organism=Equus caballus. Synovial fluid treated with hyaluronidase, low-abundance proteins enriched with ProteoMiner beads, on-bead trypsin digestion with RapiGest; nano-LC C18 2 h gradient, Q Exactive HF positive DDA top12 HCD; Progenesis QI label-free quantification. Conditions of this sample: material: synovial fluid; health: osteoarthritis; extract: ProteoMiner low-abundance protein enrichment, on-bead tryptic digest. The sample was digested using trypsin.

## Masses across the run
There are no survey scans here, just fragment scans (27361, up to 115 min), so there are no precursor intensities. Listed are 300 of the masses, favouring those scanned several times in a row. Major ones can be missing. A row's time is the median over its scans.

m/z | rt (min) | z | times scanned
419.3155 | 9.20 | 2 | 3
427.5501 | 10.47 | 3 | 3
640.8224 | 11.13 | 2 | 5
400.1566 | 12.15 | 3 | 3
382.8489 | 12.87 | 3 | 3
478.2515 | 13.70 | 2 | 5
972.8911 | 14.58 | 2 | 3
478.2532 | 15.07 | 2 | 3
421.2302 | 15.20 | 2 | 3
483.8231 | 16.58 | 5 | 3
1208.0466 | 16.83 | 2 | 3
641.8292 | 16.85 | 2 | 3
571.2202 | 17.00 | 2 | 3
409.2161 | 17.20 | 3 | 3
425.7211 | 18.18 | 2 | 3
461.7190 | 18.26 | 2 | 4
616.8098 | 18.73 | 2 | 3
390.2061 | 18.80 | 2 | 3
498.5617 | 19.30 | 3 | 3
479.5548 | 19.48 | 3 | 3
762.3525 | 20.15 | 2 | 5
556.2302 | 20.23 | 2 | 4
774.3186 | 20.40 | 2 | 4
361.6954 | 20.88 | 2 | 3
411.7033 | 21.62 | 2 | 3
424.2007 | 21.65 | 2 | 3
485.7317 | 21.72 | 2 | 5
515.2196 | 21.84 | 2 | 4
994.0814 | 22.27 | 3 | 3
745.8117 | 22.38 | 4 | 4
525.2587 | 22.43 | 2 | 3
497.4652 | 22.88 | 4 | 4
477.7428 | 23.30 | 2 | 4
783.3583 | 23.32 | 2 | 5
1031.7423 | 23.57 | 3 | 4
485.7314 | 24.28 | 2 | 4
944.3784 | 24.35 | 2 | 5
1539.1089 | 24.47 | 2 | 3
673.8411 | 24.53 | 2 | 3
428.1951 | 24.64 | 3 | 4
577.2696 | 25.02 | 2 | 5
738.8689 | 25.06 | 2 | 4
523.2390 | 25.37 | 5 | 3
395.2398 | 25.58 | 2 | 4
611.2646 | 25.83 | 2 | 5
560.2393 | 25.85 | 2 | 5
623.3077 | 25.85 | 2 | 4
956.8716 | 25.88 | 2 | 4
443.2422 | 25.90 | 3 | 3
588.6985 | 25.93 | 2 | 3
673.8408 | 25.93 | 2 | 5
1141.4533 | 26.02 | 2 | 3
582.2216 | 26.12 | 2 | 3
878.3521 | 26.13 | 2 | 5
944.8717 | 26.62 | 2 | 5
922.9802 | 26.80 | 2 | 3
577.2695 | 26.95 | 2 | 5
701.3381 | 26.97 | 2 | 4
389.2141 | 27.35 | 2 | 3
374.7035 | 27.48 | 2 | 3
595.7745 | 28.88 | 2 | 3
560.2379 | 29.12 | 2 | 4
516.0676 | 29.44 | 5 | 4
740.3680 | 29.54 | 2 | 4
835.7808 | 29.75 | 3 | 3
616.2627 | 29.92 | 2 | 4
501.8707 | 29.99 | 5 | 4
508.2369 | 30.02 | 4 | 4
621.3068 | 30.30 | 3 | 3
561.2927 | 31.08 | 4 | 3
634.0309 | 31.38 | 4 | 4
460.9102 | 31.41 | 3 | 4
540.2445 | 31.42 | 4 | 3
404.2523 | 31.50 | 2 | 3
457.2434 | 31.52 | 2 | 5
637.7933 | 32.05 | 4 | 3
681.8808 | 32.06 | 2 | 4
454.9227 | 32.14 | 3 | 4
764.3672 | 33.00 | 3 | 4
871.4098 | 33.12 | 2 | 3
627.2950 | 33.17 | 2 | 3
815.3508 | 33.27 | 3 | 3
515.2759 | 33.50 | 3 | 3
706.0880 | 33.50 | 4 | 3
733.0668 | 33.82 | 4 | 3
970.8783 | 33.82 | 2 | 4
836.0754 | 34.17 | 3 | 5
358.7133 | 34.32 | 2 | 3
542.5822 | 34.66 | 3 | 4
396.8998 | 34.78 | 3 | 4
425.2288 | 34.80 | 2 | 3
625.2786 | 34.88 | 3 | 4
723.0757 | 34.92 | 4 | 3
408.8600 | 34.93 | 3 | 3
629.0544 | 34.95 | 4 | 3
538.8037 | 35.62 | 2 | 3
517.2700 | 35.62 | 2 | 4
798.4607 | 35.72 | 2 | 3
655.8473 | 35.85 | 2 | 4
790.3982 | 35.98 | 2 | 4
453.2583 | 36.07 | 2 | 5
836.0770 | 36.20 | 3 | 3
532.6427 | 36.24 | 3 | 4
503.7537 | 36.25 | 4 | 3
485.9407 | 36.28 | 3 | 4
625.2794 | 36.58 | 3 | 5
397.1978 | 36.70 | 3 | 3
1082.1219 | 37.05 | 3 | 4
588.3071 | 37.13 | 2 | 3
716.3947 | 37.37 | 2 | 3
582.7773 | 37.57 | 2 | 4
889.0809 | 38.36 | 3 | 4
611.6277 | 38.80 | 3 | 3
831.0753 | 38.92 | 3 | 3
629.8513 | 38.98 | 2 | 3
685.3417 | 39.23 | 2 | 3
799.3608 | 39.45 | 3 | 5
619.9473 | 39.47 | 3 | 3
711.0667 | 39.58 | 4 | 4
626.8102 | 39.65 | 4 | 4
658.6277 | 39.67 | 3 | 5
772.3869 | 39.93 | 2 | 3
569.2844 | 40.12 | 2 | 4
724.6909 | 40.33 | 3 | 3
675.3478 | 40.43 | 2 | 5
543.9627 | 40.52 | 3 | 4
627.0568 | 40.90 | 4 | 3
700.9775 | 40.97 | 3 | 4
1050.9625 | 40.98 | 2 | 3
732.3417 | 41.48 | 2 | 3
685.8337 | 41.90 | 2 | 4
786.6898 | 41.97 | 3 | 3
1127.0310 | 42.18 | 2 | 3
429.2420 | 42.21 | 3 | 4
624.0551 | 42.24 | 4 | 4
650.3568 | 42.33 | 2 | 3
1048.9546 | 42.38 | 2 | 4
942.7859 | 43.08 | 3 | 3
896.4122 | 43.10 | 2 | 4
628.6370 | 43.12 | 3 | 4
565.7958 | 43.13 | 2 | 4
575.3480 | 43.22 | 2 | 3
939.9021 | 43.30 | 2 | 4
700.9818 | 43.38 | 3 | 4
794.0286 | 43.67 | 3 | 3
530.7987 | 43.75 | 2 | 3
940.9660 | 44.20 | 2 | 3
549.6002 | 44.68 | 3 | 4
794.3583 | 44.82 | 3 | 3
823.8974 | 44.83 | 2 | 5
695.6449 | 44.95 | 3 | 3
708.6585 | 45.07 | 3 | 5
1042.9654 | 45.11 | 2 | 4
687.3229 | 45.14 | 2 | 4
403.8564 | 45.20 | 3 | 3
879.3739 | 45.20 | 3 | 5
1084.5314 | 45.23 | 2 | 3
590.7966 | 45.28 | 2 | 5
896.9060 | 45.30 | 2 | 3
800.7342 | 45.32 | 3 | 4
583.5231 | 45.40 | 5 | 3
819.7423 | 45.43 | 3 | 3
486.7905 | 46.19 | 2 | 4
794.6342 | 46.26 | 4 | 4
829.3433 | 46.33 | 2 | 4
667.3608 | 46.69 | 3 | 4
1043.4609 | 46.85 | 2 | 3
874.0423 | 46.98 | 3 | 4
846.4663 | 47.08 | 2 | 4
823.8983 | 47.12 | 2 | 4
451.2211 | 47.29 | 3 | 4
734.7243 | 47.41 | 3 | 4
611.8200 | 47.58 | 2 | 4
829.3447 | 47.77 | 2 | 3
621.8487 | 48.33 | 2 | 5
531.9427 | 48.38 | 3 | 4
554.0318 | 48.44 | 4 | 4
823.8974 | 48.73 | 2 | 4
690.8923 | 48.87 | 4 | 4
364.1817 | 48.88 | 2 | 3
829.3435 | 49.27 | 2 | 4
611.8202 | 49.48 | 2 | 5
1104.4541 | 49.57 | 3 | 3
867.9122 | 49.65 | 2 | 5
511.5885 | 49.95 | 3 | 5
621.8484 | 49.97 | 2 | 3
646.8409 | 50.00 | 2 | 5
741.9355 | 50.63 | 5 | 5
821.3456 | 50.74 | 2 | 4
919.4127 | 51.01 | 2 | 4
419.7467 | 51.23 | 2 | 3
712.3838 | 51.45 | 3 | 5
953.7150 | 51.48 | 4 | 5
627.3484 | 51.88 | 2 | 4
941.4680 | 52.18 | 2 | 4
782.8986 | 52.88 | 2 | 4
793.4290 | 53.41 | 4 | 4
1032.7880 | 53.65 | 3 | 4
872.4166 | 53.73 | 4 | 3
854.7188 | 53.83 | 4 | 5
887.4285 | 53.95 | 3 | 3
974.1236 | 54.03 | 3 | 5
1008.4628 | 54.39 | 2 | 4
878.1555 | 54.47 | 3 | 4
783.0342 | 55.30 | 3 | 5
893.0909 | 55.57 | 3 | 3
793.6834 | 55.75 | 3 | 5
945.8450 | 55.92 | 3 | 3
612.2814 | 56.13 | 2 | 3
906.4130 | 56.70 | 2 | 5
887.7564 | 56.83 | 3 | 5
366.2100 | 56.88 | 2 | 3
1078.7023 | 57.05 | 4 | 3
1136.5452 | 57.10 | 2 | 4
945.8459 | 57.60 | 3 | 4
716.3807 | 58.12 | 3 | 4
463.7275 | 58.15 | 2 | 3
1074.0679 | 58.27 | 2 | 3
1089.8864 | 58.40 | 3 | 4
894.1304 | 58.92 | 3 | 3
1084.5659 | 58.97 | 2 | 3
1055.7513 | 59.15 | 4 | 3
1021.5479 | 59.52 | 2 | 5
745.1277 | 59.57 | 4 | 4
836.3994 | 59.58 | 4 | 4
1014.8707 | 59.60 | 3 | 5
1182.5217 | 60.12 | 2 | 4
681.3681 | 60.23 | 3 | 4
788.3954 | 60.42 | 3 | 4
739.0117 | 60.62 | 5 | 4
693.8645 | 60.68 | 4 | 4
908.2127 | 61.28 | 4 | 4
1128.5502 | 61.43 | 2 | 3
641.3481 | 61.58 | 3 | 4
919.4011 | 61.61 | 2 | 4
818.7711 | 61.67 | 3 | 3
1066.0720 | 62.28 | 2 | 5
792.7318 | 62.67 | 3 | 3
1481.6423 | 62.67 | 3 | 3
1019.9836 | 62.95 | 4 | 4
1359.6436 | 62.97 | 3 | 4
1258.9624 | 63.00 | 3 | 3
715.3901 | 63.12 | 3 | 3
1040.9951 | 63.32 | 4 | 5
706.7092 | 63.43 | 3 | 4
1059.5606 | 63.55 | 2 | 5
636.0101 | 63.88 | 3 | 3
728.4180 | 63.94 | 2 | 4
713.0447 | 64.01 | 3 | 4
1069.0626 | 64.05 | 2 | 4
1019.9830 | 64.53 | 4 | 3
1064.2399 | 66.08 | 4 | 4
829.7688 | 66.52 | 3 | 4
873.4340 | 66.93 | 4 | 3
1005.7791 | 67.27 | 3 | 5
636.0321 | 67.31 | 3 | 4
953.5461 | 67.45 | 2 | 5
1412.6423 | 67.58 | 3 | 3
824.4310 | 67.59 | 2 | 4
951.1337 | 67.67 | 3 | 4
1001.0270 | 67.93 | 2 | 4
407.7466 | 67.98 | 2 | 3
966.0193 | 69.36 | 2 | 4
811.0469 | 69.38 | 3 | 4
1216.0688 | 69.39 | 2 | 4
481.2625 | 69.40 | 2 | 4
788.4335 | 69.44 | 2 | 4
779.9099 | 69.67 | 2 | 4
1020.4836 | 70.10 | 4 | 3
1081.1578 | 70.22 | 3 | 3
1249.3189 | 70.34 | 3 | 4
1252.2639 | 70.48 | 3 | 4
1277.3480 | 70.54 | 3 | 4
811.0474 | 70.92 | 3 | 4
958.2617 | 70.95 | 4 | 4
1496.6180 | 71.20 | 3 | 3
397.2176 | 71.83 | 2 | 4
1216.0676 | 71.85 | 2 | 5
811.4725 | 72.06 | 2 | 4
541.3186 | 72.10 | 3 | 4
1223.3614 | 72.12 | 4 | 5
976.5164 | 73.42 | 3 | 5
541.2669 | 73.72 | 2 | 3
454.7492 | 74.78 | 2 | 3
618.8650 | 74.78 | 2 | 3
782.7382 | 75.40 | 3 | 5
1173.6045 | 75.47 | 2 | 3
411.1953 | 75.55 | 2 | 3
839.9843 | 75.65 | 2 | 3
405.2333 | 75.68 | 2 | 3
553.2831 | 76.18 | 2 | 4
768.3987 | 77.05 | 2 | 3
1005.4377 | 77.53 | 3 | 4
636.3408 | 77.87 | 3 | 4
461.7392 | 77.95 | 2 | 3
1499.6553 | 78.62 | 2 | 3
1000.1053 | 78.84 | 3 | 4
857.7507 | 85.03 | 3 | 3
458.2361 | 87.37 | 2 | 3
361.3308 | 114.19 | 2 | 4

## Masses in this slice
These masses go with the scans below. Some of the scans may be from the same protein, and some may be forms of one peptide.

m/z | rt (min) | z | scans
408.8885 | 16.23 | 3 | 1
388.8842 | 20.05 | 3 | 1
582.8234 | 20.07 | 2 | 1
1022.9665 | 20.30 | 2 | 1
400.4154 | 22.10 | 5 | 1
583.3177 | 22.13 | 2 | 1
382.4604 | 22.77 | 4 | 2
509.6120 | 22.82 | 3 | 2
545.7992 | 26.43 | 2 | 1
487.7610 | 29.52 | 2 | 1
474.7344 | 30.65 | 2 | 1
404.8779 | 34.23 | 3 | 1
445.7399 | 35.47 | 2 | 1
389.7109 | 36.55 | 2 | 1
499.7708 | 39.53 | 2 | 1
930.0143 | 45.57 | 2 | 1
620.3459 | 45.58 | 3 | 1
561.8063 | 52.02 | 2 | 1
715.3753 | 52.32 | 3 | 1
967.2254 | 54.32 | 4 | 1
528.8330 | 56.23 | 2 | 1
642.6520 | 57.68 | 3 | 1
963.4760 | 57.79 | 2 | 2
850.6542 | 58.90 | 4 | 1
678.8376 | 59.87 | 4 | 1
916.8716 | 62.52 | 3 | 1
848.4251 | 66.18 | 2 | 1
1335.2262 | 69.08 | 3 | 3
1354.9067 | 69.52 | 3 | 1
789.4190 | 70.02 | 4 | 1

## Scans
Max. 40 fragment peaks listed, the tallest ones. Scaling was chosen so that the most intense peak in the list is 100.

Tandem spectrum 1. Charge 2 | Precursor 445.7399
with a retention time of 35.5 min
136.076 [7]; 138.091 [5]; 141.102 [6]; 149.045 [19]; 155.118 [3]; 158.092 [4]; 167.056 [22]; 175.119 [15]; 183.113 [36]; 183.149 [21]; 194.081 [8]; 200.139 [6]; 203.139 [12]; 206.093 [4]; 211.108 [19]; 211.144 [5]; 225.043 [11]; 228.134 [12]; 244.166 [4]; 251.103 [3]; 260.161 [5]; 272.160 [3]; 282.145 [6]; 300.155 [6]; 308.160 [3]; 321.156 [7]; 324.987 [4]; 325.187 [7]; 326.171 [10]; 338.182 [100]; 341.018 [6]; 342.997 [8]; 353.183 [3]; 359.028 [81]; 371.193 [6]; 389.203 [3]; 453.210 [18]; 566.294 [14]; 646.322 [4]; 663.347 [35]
What it could be:
- LNPLDYR (99%)
Protein: C4a anaphylatoxin (LOC100059239, A0A9L0R7H5)
What each peak is: 338.18 y2, 663.35 y5, 183.15 internal-PL-CO, 211.11 b2-NH3, 453.21 y3, 175.12 y1, 566.29 y4, 228.13 b2, 326.17 internal-PLD, 136.08 immonium Y, 325.19 b3, 321.16 y2-NH3, 200.14 a2, 211.14 internal-PL, 158.09 y1-NH3, 646.32 y5-NH3, 389.20 y6^2, 308.16 b3-NH3

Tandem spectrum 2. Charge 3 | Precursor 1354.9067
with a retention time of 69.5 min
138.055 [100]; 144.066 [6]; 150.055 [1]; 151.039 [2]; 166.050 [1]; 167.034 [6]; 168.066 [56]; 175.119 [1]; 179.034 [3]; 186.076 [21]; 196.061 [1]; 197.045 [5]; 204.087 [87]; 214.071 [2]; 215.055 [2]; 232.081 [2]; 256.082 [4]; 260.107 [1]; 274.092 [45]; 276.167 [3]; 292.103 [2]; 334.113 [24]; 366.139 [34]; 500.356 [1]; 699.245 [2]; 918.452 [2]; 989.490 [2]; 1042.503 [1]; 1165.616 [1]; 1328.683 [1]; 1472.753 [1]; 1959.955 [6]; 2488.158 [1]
What it could be: no peptide assigned

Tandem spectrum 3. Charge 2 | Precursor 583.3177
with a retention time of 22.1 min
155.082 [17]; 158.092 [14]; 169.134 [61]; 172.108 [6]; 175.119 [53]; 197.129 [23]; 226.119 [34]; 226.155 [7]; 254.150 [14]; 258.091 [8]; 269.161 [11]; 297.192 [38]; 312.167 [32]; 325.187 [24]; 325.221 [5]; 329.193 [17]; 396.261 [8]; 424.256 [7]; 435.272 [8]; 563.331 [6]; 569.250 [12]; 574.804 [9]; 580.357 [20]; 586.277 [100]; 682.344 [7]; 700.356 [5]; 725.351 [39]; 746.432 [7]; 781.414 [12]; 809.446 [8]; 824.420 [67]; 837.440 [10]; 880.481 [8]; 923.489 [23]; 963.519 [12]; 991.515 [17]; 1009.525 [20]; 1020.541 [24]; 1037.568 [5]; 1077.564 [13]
What it could be:
- AGPVVRPC(cam)PGR (99%)
Protein: Alpha-2-HS-glycoprotein (AHSG, A0A5F5Q0V8)
What each peak is: 586.28 y5, 824.42 y7-NH3, 169.13 internal-PV-CO, 175.12 y1, 725.35 y6-NH3, 297.19 a4, 226.12 b3, 312.17 y3-NH3, 325.19 b4, 1020.54 y9-NH3, 197.13 internal-PV, 923.49 y8-NH3, 580.36 b6, 155.08 internal-GP, 991.52 b10, 329.19 y3, 158.09 y1-NH3, 254.15 internal-GPV, 1077.56 y10-NH3, 963.52 a10, 569.25 y5-NH3, 837.44 b8, 574.80 parent-NH3^2, 396.26 a5, 258.09 internal-PC(cam), 809.45 a8, 424.26 b5, 563.33 b6-NH3, 1037.57 y9

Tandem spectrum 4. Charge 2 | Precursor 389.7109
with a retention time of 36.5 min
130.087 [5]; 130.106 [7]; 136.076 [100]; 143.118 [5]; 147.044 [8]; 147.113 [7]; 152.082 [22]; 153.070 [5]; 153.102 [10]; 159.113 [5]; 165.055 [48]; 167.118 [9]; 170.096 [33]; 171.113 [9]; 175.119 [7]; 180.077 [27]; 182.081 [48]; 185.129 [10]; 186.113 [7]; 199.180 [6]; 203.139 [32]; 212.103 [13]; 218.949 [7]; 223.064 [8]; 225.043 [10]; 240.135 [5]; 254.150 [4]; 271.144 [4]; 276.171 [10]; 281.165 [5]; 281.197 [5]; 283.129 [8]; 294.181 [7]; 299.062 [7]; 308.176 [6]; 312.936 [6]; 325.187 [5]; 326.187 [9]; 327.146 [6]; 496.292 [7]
What it could be: unidentified

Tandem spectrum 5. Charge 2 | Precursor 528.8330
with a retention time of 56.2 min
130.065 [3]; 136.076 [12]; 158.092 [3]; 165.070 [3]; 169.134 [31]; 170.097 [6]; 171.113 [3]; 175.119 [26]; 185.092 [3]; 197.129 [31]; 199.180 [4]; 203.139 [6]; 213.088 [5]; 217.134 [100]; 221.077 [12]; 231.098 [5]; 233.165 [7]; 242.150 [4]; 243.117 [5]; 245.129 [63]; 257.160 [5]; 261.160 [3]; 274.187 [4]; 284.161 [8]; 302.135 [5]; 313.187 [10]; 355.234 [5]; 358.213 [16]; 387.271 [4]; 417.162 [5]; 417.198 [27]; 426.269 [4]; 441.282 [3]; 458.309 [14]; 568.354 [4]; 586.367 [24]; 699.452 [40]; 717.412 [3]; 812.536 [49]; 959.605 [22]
What it could be:
- PFLLQALVR (99%)
Protein: C4a anaphylatoxin (LOC100059239, A0A9L0R7H5)
What each peak is: 217.13 a2, 245.13 b2, 812.54 y7, 699.45 y6, 175.12 y1, 586.37 y5, 959.61 y8, 358.21 b3, 458.31 y4, 313.19 internal-LQA, 233.17 internal-FL-CO, 257.16 y2-NH3, 355.23 internal-LLQ, 426.27 internal-LLQA, 274.19 y2, 387.27 y3, 242.15 internal-LQ, 158.09 y1-NH3, 441.28 y4-NH3, 261.16 internal-FL

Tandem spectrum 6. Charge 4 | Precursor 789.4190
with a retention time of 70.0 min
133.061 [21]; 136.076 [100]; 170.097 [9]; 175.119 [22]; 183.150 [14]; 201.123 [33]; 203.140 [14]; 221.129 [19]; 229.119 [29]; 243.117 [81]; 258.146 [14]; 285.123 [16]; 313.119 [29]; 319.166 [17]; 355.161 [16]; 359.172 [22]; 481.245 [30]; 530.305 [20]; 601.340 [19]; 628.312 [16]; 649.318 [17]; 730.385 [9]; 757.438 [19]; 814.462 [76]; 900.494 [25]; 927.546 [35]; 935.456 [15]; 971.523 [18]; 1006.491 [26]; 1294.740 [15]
What it could be:
- DGQEHGVVLAPDGSTVAVQPLLAGLEAGLQGR (90%)
Protein: Peptidoglycan recognition protein 2 (A0A3Q2HAH3)
What each peak is: 1006.49 b10, 900.49 y9, 175.12 y1, 530.31 y5, 601.34 y6, 971.52 y10, 1294.74 y13, 935.46 b9, 730.39 y7
Probable second peptide in the scan: DLYSGLIGPLIVC(cam)R/2 at m/z 788.43, with 229.12 b2, 649.32 b6, 757.44 y6, 814.46 y7, 927.55 y8

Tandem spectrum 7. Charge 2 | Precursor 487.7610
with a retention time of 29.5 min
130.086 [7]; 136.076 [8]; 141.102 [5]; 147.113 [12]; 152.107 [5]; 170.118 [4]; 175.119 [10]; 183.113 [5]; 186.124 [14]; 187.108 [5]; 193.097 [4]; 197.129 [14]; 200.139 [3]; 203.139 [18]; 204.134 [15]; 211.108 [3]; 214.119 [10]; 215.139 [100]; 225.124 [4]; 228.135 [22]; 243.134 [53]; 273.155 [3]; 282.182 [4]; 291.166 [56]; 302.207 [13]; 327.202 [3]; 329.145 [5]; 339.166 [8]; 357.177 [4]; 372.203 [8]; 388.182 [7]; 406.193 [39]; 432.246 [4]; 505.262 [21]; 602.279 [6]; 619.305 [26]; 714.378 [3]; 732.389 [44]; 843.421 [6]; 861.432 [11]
What it could be:
- LELNVDSGK (99%)
Protein: C4a anaphylatoxin (LOC100059239, A0A9L0R7H5)
What each peak is: 215.14 a2, 291.17 y3, 243.13 b2, 732.39 y7, 406.19 y4, 619.31 y6, 228.14 internal-LN, 505.26 y5, 204.13 y2, 186.12 y2-H2O, 147.11 y1, 861.43 y8, 214.12 internal-NV, 339.17 internal-ELN-H2O, 388.18 y4-H2O, 130.09 y1-NH3, 602.28 y6-NH3, 843.42 y8-H2O, 329.15 internal-NVD, 187.11 y2-NH3, 357.18 internal-ELN, 225.12 b2-H2O, 273.16 y3-H2O, 327.20 internal-LNV, 200.14 internal-LN-CO, 714.38 y7-H2O

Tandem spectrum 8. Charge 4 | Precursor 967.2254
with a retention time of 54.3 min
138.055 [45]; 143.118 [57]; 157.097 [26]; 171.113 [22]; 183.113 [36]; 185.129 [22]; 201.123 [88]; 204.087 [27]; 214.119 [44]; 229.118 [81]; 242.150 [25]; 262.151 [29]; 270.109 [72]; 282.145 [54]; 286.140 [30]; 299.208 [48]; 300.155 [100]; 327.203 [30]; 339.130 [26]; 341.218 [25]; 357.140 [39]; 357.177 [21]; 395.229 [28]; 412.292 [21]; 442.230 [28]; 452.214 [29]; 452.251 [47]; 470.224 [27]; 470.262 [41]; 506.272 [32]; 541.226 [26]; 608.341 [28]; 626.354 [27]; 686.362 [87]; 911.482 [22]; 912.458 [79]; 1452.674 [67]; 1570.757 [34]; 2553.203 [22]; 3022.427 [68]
What it could be: no peptide assigned

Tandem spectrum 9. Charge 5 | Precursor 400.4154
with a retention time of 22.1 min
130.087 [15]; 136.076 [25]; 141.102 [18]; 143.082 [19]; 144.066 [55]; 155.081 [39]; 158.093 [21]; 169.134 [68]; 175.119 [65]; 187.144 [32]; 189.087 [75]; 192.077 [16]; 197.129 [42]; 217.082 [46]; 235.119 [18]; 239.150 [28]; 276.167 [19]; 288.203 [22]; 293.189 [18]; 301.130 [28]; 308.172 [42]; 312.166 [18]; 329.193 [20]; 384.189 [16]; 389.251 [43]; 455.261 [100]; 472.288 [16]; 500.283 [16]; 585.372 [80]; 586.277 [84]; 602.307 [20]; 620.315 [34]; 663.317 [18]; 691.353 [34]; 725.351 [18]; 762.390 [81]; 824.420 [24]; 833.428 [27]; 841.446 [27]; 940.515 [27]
Relative to scan 3, the neutral mass is about 832.42 Da heavier. Recurring here: scan 3's y1, y3 and y5.
What it could be:
- VAHPNTAAAAGPVVRPC(cam)PGR (99%)
Protein: Alpha-2-HS-glycoprotein (AHSG, A0A5F5Q0V8)
What each peak is: 586.28 y5, 762.39 b8, 175.12 y1, 308.17 b3, 620.32 b6, 691.35 b7, 841.45 y7, 833.43 b9, 940.52 y8, 824.42 y7-NH3, 158.09 y1-NH3, 329.19 y3, 602.31 b6-H2O, 312.17 y3-NH3, 725.35 y6-NH3, 384.19 internal-PNTA

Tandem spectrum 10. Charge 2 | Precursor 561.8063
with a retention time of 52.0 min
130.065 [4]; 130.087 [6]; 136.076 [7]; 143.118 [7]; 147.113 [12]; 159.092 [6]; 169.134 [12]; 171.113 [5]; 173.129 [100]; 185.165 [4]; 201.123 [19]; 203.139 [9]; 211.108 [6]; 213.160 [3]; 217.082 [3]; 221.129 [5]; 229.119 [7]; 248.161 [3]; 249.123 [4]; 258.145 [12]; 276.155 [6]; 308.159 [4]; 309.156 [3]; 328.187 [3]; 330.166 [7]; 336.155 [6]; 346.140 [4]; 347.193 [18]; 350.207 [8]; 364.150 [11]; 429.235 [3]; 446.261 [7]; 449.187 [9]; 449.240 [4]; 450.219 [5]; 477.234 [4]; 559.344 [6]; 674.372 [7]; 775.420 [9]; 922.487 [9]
What it could be:
- SLFTDLVAEK (99%)
Protein: Alpha-2-macroglobulin (A2M, F6RI47)
What each peak is: 173.13 a2, 201.12 b2, 347.19 y3, 147.11 y1, 258.15 y2-H2O, 364.15 internal-FTD, 922.49 y8, 775.42 y7, 143.12 internal-VA-CO, 674.37 y6, 330.17 y3-NH3, 229.12 internal-DL, 446.26 y4, 130.09 y1-NH3, 559.34 y5, 276.16 y2, 171.11 internal-VA, 221.13 internal-FT-CO, 449.24 b4, 185.17 internal-LV-CO, 346.14 internal-FTD-H2O, 477.23 internal-LFTD, 249.12 internal-FT, 429.24 y4-NH3, 213.16 internal-LV, 217.08 internal-TD, 328.19 internal-DLV

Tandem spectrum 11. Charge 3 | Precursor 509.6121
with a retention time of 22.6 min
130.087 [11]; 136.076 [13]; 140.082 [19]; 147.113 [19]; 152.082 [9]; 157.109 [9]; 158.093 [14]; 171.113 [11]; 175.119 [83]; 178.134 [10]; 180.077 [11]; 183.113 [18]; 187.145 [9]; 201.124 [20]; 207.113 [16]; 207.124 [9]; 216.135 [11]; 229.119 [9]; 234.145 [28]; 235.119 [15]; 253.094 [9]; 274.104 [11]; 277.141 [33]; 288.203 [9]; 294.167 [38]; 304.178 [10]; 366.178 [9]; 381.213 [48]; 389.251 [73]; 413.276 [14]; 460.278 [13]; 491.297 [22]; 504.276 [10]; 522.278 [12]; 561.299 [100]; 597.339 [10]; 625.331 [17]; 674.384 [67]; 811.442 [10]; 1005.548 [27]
What it could be:
- LDHRPPHIGDTLR (99%)
Protein: C4a anaphylatoxin (LOC100059239, A0A9L0R7H5)
What each peak is: 561.30 y5, 175.12 y1, 389.25 y3, 674.38 y6, 294.17 internal-HR, 1005.55 y9, 201.12 a2, 235.12 internal-PH, 158.09 y1-NH3, 522.28 b4, 274.10 internal-GDT, 171.11 internal-IG, 504.28 y4, 811.44 y7, 253.09 internal-DH, 207.12 internal-PH-CO, 366.18 b3, 288.20 y2, 229.12 b2, 157.11 y1-H2O

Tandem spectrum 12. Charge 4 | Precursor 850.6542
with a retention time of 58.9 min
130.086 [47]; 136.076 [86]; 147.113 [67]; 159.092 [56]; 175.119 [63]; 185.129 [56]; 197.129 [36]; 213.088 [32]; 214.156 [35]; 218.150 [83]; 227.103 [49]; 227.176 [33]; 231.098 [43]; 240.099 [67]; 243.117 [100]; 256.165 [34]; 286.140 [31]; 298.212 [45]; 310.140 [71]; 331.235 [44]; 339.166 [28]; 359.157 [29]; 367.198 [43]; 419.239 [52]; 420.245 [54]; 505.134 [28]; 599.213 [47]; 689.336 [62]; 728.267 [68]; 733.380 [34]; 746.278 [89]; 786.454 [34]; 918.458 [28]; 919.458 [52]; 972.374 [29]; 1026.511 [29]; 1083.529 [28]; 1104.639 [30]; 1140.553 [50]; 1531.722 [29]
What it could be:
- QLNC(cam)DDPETEQAALLAVDYINSHIH(cam)QGYK (35%)
- something unlisted (65%)
Protein: Alpha-2-HS-glycoprotein (AHSG, A0A5F5Q0V8), if the peptide is right
What each peak is: 746.28 b6, 136.08 immonium Y, 728.27 b6-H2O, 147.11 y1, 689.34 y5, 1140.55 y9, 130.09 y1-NH3, 298.21 internal-ALL, 367.20 y3, 214.16 a2, 256.17 internal-AAL, 733.38 y19^3, 286.14 internal-AVD, 1531.72 y12, 1026.51 y8, 359.16 internal-TEQ, 972.37 b8, 505.13 internal-NC(cam)DD, 339.17 b3-NH3

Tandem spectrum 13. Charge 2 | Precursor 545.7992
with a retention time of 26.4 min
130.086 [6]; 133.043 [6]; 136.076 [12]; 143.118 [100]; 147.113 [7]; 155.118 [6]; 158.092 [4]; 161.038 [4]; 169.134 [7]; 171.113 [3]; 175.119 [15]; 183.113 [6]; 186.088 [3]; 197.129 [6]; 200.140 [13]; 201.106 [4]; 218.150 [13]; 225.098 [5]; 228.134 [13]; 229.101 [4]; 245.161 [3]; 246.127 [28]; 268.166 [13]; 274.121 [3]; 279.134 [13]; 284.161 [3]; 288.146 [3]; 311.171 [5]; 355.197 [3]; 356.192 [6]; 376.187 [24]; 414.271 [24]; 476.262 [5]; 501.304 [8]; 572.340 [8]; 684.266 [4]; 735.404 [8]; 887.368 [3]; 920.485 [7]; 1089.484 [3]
What it could be:
- (cam)-LGQYASPVAK (90%)
Protein: C4a anaphylatoxin (LOC100059239, A0A9L0R7H5)
What each peak is: 143.12 a1, 414.27 y4, 228.13 b2, 218.15 y2, 200.14 a2, 268.17 internal-PVA, 136.08 immonium Y, 501.30 y5, 572.34 y6, 735.40 y7, 920.49 y9, 147.11 y1, 169.13 internal-PV-CO, 356.19 b3, 130.09 y1-NH3, 197.13 internal-PV, 158.09 internal-GQ-CO, 355.20 internal-ASPV, 186.09 internal-GQ, 284.16 internal-SPV, 171.11 b1

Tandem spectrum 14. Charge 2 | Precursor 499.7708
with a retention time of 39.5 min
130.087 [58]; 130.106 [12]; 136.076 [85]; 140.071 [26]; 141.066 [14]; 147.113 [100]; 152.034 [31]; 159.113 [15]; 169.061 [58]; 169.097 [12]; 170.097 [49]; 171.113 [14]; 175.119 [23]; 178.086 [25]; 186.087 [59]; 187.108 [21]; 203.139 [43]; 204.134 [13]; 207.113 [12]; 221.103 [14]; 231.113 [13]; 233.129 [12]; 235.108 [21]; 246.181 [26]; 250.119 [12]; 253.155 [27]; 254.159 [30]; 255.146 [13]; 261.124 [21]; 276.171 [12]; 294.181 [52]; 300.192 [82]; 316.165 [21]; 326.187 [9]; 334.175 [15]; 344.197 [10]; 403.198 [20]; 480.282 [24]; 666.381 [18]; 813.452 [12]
What it could be:
- GQFSVSFVK (99%)
Protein: Alpha-2-HS-glycoprotein (AHSG, A0A5F5Q0V8)
What each peak is: 147.11 y1, 186.09 b2, 130.09 y1-NH3, 169.06 b2-NH3, 246.18 y2, 480.28 y4, 316.17 internal-FSV-H2O, 666.38 y6, 334.18 internal-FSV, 813.45 y7

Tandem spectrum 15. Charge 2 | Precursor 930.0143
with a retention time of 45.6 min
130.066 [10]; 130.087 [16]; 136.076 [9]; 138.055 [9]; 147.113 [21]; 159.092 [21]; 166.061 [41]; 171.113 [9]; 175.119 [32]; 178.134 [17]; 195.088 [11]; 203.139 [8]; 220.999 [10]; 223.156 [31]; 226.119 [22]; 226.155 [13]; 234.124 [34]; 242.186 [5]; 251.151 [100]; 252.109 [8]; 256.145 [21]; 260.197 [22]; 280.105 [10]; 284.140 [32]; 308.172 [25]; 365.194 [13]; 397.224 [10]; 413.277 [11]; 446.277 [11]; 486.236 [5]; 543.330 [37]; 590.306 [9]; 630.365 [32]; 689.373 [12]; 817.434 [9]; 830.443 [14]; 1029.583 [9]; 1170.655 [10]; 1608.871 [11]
What it could be:
- LHGGPQVQLVAESPWLK (99%)
Protein: C4a anaphylatoxin (LOC100059239, A0A9L0R7H5)
What each peak is: 251.15 b2, 543.33 y4, 284.14 internal-PW, 630.37 y5, 223.16 a2, 308.17 b3, 226.12 internal-PQ, 260.20 y2, 256.15 internal-PW-CO, 147.11 y1, 159.09 immonium W, 130.09 y1-NH3, 830.44 y7, 365.19 b4, 689.37 b7, 195.09 internal-HG, 1608.87 y15, 446.28 y3, 1170.66 y10, 397.22 internal-PWL, 1029.58 b10, 817.43 b8, 590.31 b6, 171.11 internal-VA, 252.11 internal-HGG, 242.19 y2-H2O

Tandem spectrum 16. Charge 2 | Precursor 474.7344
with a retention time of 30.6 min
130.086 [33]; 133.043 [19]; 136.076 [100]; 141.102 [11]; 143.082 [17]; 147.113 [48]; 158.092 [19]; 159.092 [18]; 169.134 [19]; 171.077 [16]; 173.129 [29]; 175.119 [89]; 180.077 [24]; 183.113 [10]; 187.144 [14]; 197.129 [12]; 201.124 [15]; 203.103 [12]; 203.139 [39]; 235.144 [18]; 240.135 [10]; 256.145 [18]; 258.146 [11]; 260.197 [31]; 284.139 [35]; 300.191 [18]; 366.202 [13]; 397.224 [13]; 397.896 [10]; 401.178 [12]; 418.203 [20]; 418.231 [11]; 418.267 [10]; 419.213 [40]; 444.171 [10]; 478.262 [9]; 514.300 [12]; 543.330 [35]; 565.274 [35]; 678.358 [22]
What it could be:
- GSTC(cam)PWLK (55%)
- something unlisted (45%)
Protein: Protein AMBP (AMBP, A0A5F5PEG5), if the peptide is right
What each peak is: 147.11 y1, 543.33 y4, 130.09 y1-NH3, 260.20 y2, 133.04 immonium C(cam), 159.09 immonium W

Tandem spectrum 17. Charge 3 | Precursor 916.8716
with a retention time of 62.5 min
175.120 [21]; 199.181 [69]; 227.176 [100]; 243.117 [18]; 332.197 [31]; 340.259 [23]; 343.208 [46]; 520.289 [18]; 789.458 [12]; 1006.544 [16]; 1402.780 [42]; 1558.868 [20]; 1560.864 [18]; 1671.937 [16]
What it could be:
- LLLFAPSVVHLGVPLSVGLQLHDAPR (90%)
Protein: C4a anaphylatoxin (LOC100059239, A0A9L0R7H5)
What each peak is: 227.18 b2, 199.18 a2, 343.21 y3, 1402.78 y13, 332.20 internal-LFA, 340.26 b3, 175.12 y1, 1558.87 y15, 520.29 internal-PSVVH, 1671.94 y16, 1006.54 y9

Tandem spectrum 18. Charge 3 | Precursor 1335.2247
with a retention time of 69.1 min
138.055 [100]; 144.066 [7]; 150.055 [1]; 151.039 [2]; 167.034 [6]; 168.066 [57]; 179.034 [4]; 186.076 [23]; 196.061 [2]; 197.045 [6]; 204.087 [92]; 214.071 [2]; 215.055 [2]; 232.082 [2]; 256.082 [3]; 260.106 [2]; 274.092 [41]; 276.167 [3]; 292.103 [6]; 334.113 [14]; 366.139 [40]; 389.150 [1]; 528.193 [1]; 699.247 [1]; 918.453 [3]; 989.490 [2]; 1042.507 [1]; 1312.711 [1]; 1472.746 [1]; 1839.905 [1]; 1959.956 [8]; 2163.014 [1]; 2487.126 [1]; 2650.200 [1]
What it could be:
- VC(cam)LDC(cam)PLLAPLN(HexNAc5Hex4NeuAc2)DTR picked at isotope +1 (90%)
Protein: Alpha-2-HS-glycoprotein (AHSG, A0A5F5Q0V8)
What each peak is: 138.06 HexNAc fragment oxonium, 204.09 HexNAc oxonium, 168.07 HexNAc-2H2O oxonium, 274.09 NeuAc-H2O oxonium, 366.14 HexHexNAc oxonium, 186.08 HexNAc-H2O oxonium, 1959.96 Y1, 144.07 HexNAc fragment oxonium, 292.10 NeuAc oxonium, 276.17 y2, 260.11 b2, 528.19 Hex2HexNAc oxonium, 1042.51 b9, 389.15 internal-C(cam)LD, 2163.01 Y2, 2487.13 Y4

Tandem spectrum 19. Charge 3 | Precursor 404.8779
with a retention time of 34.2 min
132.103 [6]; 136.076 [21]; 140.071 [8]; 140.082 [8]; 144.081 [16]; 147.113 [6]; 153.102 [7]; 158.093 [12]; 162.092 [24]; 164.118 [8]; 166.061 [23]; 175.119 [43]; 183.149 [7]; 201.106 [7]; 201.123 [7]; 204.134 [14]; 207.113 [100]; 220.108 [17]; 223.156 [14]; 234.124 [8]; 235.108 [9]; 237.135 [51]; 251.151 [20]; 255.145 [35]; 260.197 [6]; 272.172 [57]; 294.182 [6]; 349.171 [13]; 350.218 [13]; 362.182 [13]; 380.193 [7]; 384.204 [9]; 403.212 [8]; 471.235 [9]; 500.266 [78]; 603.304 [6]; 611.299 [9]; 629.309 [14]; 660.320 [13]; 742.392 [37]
What it could be:
- SFVHLEPMPR (99%)
Protein: Alpha-2-macroglobulin (A2M, F6RI47)
What each peak is: 207.11 a2, 500.27 y4, 272.17 y2, 237.14 internal-VH, 175.12 y1, 742.39 y6, 255.15 y2-NH3, 251.15 internal-HL, 629.31 y5, 223.16 internal-HL-CO, 350.22 internal-VHL, 362.18 internal-HLE-H2O, 158.09 y1-NH3, 384.20 internal-FVH, 611.30 y5-H2O, 235.11 b2, 471.24 b4, 403.21 y3, 380.19 internal-HLE

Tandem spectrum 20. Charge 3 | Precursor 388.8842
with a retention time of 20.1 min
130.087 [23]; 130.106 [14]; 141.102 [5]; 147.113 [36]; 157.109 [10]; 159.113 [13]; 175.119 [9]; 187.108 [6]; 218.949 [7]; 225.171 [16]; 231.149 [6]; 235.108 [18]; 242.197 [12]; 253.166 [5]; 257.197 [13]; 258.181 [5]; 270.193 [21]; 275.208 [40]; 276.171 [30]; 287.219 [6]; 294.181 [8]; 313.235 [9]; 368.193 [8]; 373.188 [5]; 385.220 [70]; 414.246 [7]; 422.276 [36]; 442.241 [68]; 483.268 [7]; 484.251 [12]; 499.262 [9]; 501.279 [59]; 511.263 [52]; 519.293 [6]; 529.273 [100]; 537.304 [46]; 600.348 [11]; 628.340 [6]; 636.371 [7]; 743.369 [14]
What it could be:
- RLDGSVDFKK (99%)
Protein: Fibrinogen gamma chain (FGG, F6W2Y1)
What each peak is: 529.27 b5, 385.22 b3, 442.24 b4, 501.28 a5, 511.26 b5-H2O, 537.30 y4, 275.21 y2, 147.11 y1, 422.28 y3, 276.17 internal-FK, 130.09 y1-NH3, 270.19 b2, 743.37 b7, 159.11 internal-SV-CO, 257.20 y2-H2O, 242.20 a2, 600.35 a6, 368.19 b3-NH3, 636.37 y5, 414.25 a4, 519.29 y4-H2O, 628.34 b6, 187.11 internal-SV, 258.18 y2-NH3, 253.17 b2-NH3

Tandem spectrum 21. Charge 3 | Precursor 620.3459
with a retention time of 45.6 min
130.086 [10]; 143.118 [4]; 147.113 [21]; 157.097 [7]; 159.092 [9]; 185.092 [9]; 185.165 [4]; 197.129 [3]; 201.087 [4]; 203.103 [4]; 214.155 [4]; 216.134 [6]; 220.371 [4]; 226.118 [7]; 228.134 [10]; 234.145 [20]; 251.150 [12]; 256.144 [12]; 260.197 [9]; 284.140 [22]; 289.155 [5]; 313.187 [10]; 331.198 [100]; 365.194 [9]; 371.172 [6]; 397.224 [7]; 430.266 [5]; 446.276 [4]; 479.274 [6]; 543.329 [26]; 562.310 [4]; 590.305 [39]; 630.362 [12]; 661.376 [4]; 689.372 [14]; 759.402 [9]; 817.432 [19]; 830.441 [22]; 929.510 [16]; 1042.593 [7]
The same neutral mass as scan 15, in a different charge state and at about the same time. Recurring here: that scan's b7, b8, y1, y2, y3, y4, y5 and y7.
What it could be:
- LHGGPQVQLVAESPWLK (99%)
Protein: C4a anaphylatoxin (LOC100059239, A0A9L0R7H5)
What each peak is: 590.31 b6, 543.33 y4, 830.44 y7, 284.14 internal-PW, 147.11 y1, 817.43 b8, 929.51 y8, 689.37 b7, 251.15 b2, 256.14 internal-PW-CO, 630.36 y5, 228.13 internal-QV, 130.09 y1-NH3, 185.09 internal-SP, 365.19 b4, 159.09 immonium W, 260.20 y2, 759.40 y6, 1042.59 y9, 397.22 internal-PWL, 157.10 internal-SP-CO, 226.12 internal-PQ, 371.17 internal-SPW, 446.28 y3, 661.38 a7, 201.09 internal-AE, 562.31 a6

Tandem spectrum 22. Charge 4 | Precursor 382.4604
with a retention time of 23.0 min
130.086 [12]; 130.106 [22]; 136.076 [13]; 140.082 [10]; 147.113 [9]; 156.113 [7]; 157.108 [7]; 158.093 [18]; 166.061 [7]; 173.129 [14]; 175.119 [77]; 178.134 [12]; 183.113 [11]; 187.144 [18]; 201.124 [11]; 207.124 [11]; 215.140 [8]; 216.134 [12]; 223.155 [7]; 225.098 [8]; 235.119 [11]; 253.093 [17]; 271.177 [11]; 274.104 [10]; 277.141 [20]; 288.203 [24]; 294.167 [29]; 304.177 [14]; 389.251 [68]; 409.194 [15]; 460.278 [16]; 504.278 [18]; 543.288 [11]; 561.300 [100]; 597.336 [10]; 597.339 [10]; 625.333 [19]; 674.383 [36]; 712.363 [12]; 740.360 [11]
Same neutral mass as scan 11, at another charge and at about the same time. Recurring here: that scan's y1, y2, y3, y4, y5 and y6.
What it could be:
- LDHRPPHIGDTLR (99%)
Protein: C4a anaphylatoxin (LOC100059239, A0A9L0R7H5)
What each peak is: 561.30 y5, 175.12 y1, 389.25 y3, 674.38 y6, 294.17 internal-HR, 288.20 y2, 158.09 y1-NH3, 504.28 y4, 187.14 internal-TL-CO, 253.09 internal-DH, 409.19 internal-DHR, 235.12 internal-PH, 207.12 internal-PH-CO, 543.29 y5-H2O, 271.18 y2-NH3, 201.12 a2, 274.10 internal-GDT, 225.10 internal-DH-CO, 215.14 internal-TL, 157.11 y1-H2O

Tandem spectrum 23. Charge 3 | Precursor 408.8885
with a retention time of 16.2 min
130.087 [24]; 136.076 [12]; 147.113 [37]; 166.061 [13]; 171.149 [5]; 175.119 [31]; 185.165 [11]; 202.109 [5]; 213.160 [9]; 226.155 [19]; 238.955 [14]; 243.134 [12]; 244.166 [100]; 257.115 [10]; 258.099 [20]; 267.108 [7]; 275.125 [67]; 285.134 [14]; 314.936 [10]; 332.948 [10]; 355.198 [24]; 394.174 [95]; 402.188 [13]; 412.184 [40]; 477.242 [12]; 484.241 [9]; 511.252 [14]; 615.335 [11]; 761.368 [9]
What it could be:
- HHHVVLEEPK (99%)
Protein: Insulin-like growth factor-binding protein 2 (IGFBP2, A0A3Q2HNV2)
What each peak is: 244.17 y2, 394.17 b3-H2O, 275.13 b2, 412.18 b3, 147.11 y1, 355.20 y3-H2O, 130.09 y1-NH3, 226.16 y2-H2O, 511.25 b4, 243.13 internal-LE, 185.17 internal-VL-CO, 615.34 y5, 257.12 b2-H2O, 484.24 y4-H2O, 213.16 internal-VL

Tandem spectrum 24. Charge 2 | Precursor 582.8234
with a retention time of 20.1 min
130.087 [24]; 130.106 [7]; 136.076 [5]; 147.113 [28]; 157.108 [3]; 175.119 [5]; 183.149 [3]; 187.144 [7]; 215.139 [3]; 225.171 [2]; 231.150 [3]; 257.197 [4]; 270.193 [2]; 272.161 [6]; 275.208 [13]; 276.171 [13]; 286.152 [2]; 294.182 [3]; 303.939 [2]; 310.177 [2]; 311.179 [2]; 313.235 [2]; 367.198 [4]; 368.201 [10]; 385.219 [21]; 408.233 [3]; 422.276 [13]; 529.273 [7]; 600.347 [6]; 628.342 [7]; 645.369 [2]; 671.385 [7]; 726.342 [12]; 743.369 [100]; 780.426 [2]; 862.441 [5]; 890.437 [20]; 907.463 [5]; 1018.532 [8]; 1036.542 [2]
The same neutral mass as scan 20, at another charge and at about the same time. Recurring here: that scan's b2, b3, b5, b6, b7, y1, y2 and y3.
What it could be:
- RLDGSVDFKK (99%)
Protein: Fibrinogen gamma chain (FGG, F6W2Y1)
What each peak is: 743.37 b7, 147.11 y1, 130.09 y1-NH3, 385.22 b3, 890.44 b8, 276.17 internal-FK, 275.21 y2, 422.28 y3, 726.34 b7-NH3, 1018.53 b9, 529.27 b5, 628.34 b6, 600.35 a6, 862.44 a8, 257.20 y2-H2O, 780.43 y7, 270.19 b2, 310.18 y5-NH3^2

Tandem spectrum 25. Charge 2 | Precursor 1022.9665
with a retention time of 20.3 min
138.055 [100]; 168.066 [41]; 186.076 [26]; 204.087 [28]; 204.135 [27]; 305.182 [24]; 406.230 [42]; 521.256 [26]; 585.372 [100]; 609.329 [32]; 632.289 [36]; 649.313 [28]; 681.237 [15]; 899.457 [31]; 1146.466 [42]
What it could be:
- C(cam)QEPC(cam)RDTVHIQDTTGK (90%)
Protein: Fibrinogen gamma chain (FGG, F6W2Y1)
What each peak is: 406.23 y4, 1146.47 b9, 632.29 y6-NH3, 899.46 y8, 649.31 y6, 204.14 y2, 521.26 y5, 305.18 y3

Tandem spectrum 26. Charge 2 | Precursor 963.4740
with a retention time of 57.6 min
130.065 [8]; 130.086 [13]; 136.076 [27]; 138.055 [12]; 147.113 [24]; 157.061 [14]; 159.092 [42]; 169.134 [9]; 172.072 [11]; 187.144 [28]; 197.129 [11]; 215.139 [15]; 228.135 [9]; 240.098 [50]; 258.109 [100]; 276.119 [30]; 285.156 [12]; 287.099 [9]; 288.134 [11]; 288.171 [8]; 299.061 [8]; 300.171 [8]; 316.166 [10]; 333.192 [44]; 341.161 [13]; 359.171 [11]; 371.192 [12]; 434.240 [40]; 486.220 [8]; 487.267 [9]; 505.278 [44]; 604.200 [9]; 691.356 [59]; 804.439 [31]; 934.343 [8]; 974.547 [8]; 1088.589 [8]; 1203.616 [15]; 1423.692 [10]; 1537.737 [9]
What it could be:
- SSTLNGYDNGIIWATWK (99%)
Protein: Fibrinogen gamma chain (FGG, F6W2Y1)
What each peak is: 258.11 b3-H2O, 691.36 y5, 333.19 y2, 505.28 y4, 159.09 immonium W, 434.24 y3, 804.44 y6, 276.12 b3, 187.14 internal-TL-CO, 136.08 immonium Y, 147.11 y1, 215.14 internal-TL, 1203.62 y10, 157.06 b2-H2O, 341.16 internal-WAT-H2O, 130.09 y1-NH3, 285.16 internal-LNG, 371.19 b4-H2O, 172.07 internal-NG, 288.13 internal-TW, 359.17 internal-WAT, 197.13 internal-TL-H2O, 1423.69 y12, 316.17 y2-NH3, 1537.74 y13, 487.27 y4-H2O, 228.14 internal-LN, 287.10 internal-DNG, 300.17 internal-IW, 1088.59 y9, 974.55 y8, 486.22 b5-NH3

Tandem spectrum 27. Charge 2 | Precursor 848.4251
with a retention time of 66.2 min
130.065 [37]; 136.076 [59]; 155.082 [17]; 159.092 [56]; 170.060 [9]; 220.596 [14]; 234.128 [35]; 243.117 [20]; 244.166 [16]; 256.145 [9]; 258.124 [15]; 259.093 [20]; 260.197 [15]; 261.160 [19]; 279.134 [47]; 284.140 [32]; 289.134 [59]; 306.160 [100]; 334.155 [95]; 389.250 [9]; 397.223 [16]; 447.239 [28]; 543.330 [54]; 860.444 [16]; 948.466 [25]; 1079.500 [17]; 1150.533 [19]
What it could be:
- WFLVAMGSTC(cam)PWLK (99%)
Protein: Protein AMBP (AMBP, A0A5F5PEG5)
What each peak is: 306.16 a2, 334.16 b2, 159.09 immonium W, 543.33 y4, 284.14 internal-PW, 447.24 b3, 948.47 y8, 1150.53 y10, 261.16 internal-FL, 1079.50 y9, 397.22 internal-PWL, 260.20 y2, 256.15 internal-PW-CO

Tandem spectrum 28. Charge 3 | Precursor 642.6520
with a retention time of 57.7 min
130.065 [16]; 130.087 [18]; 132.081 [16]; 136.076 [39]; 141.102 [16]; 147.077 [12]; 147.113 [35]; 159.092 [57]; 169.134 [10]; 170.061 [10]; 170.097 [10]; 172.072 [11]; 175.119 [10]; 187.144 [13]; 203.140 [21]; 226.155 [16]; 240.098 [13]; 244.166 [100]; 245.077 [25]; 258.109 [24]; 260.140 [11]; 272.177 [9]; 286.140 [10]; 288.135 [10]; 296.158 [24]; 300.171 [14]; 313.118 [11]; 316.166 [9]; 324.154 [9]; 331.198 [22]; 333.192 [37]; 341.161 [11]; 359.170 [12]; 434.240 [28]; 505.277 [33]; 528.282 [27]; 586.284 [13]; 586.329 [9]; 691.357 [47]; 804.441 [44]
Same neutral mass as scan 26, in a different charge state and at about the same time. Shared peaks include that scan's y1, y2, y3, y4, y5 and y6.
What it could be:
- SSTLNGYDNGIIWATWK (90%)
Protein: Fibrinogen gamma chain (FGG, F6W2Y1)
What each peak is: 159.09 immonium W, 691.36 y5, 804.44 y6, 136.08 immonium Y, 333.19 y2, 147.11 y1, 505.28 y4, 434.24 y3, 258.11 b3-H2O, 130.09 y1-NH3, 300.17 internal-IW, 359.17 internal-WAT, 147.08 a2, 260.14 internal-TW-CO, 341.16 internal-WAT-H2O, 172.07 internal-NG, 288.14 internal-TW, 272.18 internal-IW-CO, 316.17 y2-NH3

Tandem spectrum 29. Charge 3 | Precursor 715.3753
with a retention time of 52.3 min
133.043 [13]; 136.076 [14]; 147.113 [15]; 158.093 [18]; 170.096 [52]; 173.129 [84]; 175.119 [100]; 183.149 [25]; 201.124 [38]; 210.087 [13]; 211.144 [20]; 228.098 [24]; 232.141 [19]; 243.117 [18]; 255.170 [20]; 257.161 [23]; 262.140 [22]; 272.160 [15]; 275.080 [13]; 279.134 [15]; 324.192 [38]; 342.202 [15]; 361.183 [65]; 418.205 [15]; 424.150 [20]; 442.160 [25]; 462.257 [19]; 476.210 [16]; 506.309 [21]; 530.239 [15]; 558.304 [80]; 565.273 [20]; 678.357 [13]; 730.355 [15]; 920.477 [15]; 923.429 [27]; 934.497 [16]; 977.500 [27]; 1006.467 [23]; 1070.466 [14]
What it could be:
- TVAAC(cam)NLPIVQGPC(cam)R(cit)AFIR (40%)
- something unlisted (60%)
Protein: Protein AMBP (AMBP, A0A5F5PEG5), if the peptide is right
What each peak is: 175.12 y1, 173.13 a2, 201.12 b2, 977.50 y8, 506.31 y4, 158.09 y1-NH3, 920.48 y7, 272.16 b3, 730.36 b7, 133.04 immonium C(cam)

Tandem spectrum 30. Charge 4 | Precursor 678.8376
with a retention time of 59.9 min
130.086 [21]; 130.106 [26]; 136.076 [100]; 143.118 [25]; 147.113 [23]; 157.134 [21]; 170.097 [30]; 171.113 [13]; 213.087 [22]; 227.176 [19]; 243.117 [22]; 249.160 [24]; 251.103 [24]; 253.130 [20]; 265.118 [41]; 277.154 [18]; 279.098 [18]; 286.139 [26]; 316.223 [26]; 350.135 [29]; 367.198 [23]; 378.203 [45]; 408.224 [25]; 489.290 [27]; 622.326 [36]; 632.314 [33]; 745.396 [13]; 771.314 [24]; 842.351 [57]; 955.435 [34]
What it could be:
- DPETEQAALLAVDYINSHIHQGYK (90%)
Protein: Alpha-2-HS-glycoprotein (AHSG, A0A5F5Q0V8)
What each peak is: 136.08 immonium Y, 842.35 b8, 955.44 b9, 632.31 y5, 286.14 internal-AVD, 143.12 internal-AV-CO, 251.10 internal-DY-CO, 771.31 b7, 249.16 internal-YI-CO, 147.11 y1, 367.20 y3, 213.09 b2, 130.09 y1-NH3, 227.18 internal-LL, 279.10 internal-DY, 277.15 internal-YI, 745.40 y6, 171.11 internal-AV

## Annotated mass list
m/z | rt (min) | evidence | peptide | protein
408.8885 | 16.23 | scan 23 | HHHVVLEEPK | IGFBP2
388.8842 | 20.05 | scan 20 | RLDGSVDFKK | FGG
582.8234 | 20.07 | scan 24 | RLDGSVDFKK | FGG
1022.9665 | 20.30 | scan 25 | C(cam)QEPC(cam)RDTVHIQDTTGK | FGG
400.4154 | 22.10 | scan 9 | VAHPNTAAAAGPVVRPC(cam)PGR | AHSG
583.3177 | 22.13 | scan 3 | AGPVVRPC(cam)PGR | AHSG
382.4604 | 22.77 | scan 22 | LDHRPPHIGDTLR | C4a anaphylatoxin (A0A9L0R7H5)
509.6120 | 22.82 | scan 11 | LDHRPPHIGDTLR | C4a anaphylatoxin (A0A9L0R7H5)
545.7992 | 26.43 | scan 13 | (cam)-LGQYASPVAK | C4a anaphylatoxin (A0A9L0R7H5)
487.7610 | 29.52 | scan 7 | LELNVDSGK | C4a anaphylatoxin (A0A9L0R7H5)
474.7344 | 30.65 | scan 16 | GSTC(cam)PWLK (uncertain) | AMBP, if the peptide is right
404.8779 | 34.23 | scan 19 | SFVHLEPMPR | A2M
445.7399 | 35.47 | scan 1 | LNPLDYR | C4a anaphylatoxin (A0A9L0R7H5)
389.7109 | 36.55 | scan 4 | no label | -
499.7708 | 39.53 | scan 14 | GQFSVSFVK | AHSG
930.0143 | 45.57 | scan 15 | LHGGPQVQLVAESPWLK | C4a anaphylatoxin (A0A9L0R7H5)
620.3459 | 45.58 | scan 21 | LHGGPQVQLVAESPWLK | C4a anaphylatoxin (A0A9L0R7H5)
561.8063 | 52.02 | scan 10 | SLFTDLVAEK | A2M
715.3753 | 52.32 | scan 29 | TVAAC(cam)NLPIVQGPC(cam)R(cit)AFIR (only a guess) | AMBP, if the peptide is right
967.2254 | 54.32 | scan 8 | no label | -
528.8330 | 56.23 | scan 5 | PFLLQALVR | C4a anaphylatoxin (A0A9L0R7H5)
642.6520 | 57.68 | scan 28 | SSTLNGYDNGIIWATWK | FGG
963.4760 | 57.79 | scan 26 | SSTLNGYDNGIIWATWK | FGG
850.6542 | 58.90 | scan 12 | QLNC(cam)DDPETEQAALLAVDYINSHIH(cam)QGYK (only a guess) | AHSG, if the peptide is right
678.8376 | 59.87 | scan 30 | DPETEQAALLAVDYINSHIHQGYK | AHSG
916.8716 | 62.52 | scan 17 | LLLFAPSVVHLGVPLSVGLQLHDAPR | C4a anaphylatoxin (A0A9L0R7H5)
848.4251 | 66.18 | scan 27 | WFLVAMGSTC(cam)PWLK | AMBP
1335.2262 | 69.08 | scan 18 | VC(cam)LDC(cam)PLLAPLN(HexNAc5Hex4NeuAc2)DTR picked at isotope +1 | AHSG
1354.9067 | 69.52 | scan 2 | no label | -
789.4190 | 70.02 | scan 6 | DGQEHGVVLAPDGSTVAVQPLLAGLEAGLQGR | Peptidoglycan recognition protein 2 (A0A3Q2HAH3)

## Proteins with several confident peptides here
- Scans 1, 5, 7, 11, 13, 15, 17, 21 and 22: 7 peptides of C4a anaphylatoxin (LOC100059239, A0A9L0R7H5). These scans cover residues 23-48, 102-118, 383-391, 477-489, 571-579, 691-700 and 948-954 of its 1744 residues.
- Scans 3, 9, 14, 18 and 30: 5 peptides of Alpha-2-HS-glycoprotein (AHSG, A0A5F5Q0V8). These scans cover residues 34-57, 122-130, 144-158 and 338-357 of its 363 residues. Scan 12 may belong here too.
- Scans 10 and 19: 2 peptides of Alpha-2-macroglobulin (A2M, F6RI47). These scans cover residues 72-81 and 457-466 of its 1476 residues.
- Scans 20, 24, 25, 26 and 28: 3 peptides of Fibrinogen gamma chain (FGG, F6W2Y1). These scans cover residues 161-177, 230-239 and 390-406 of its 444 residues.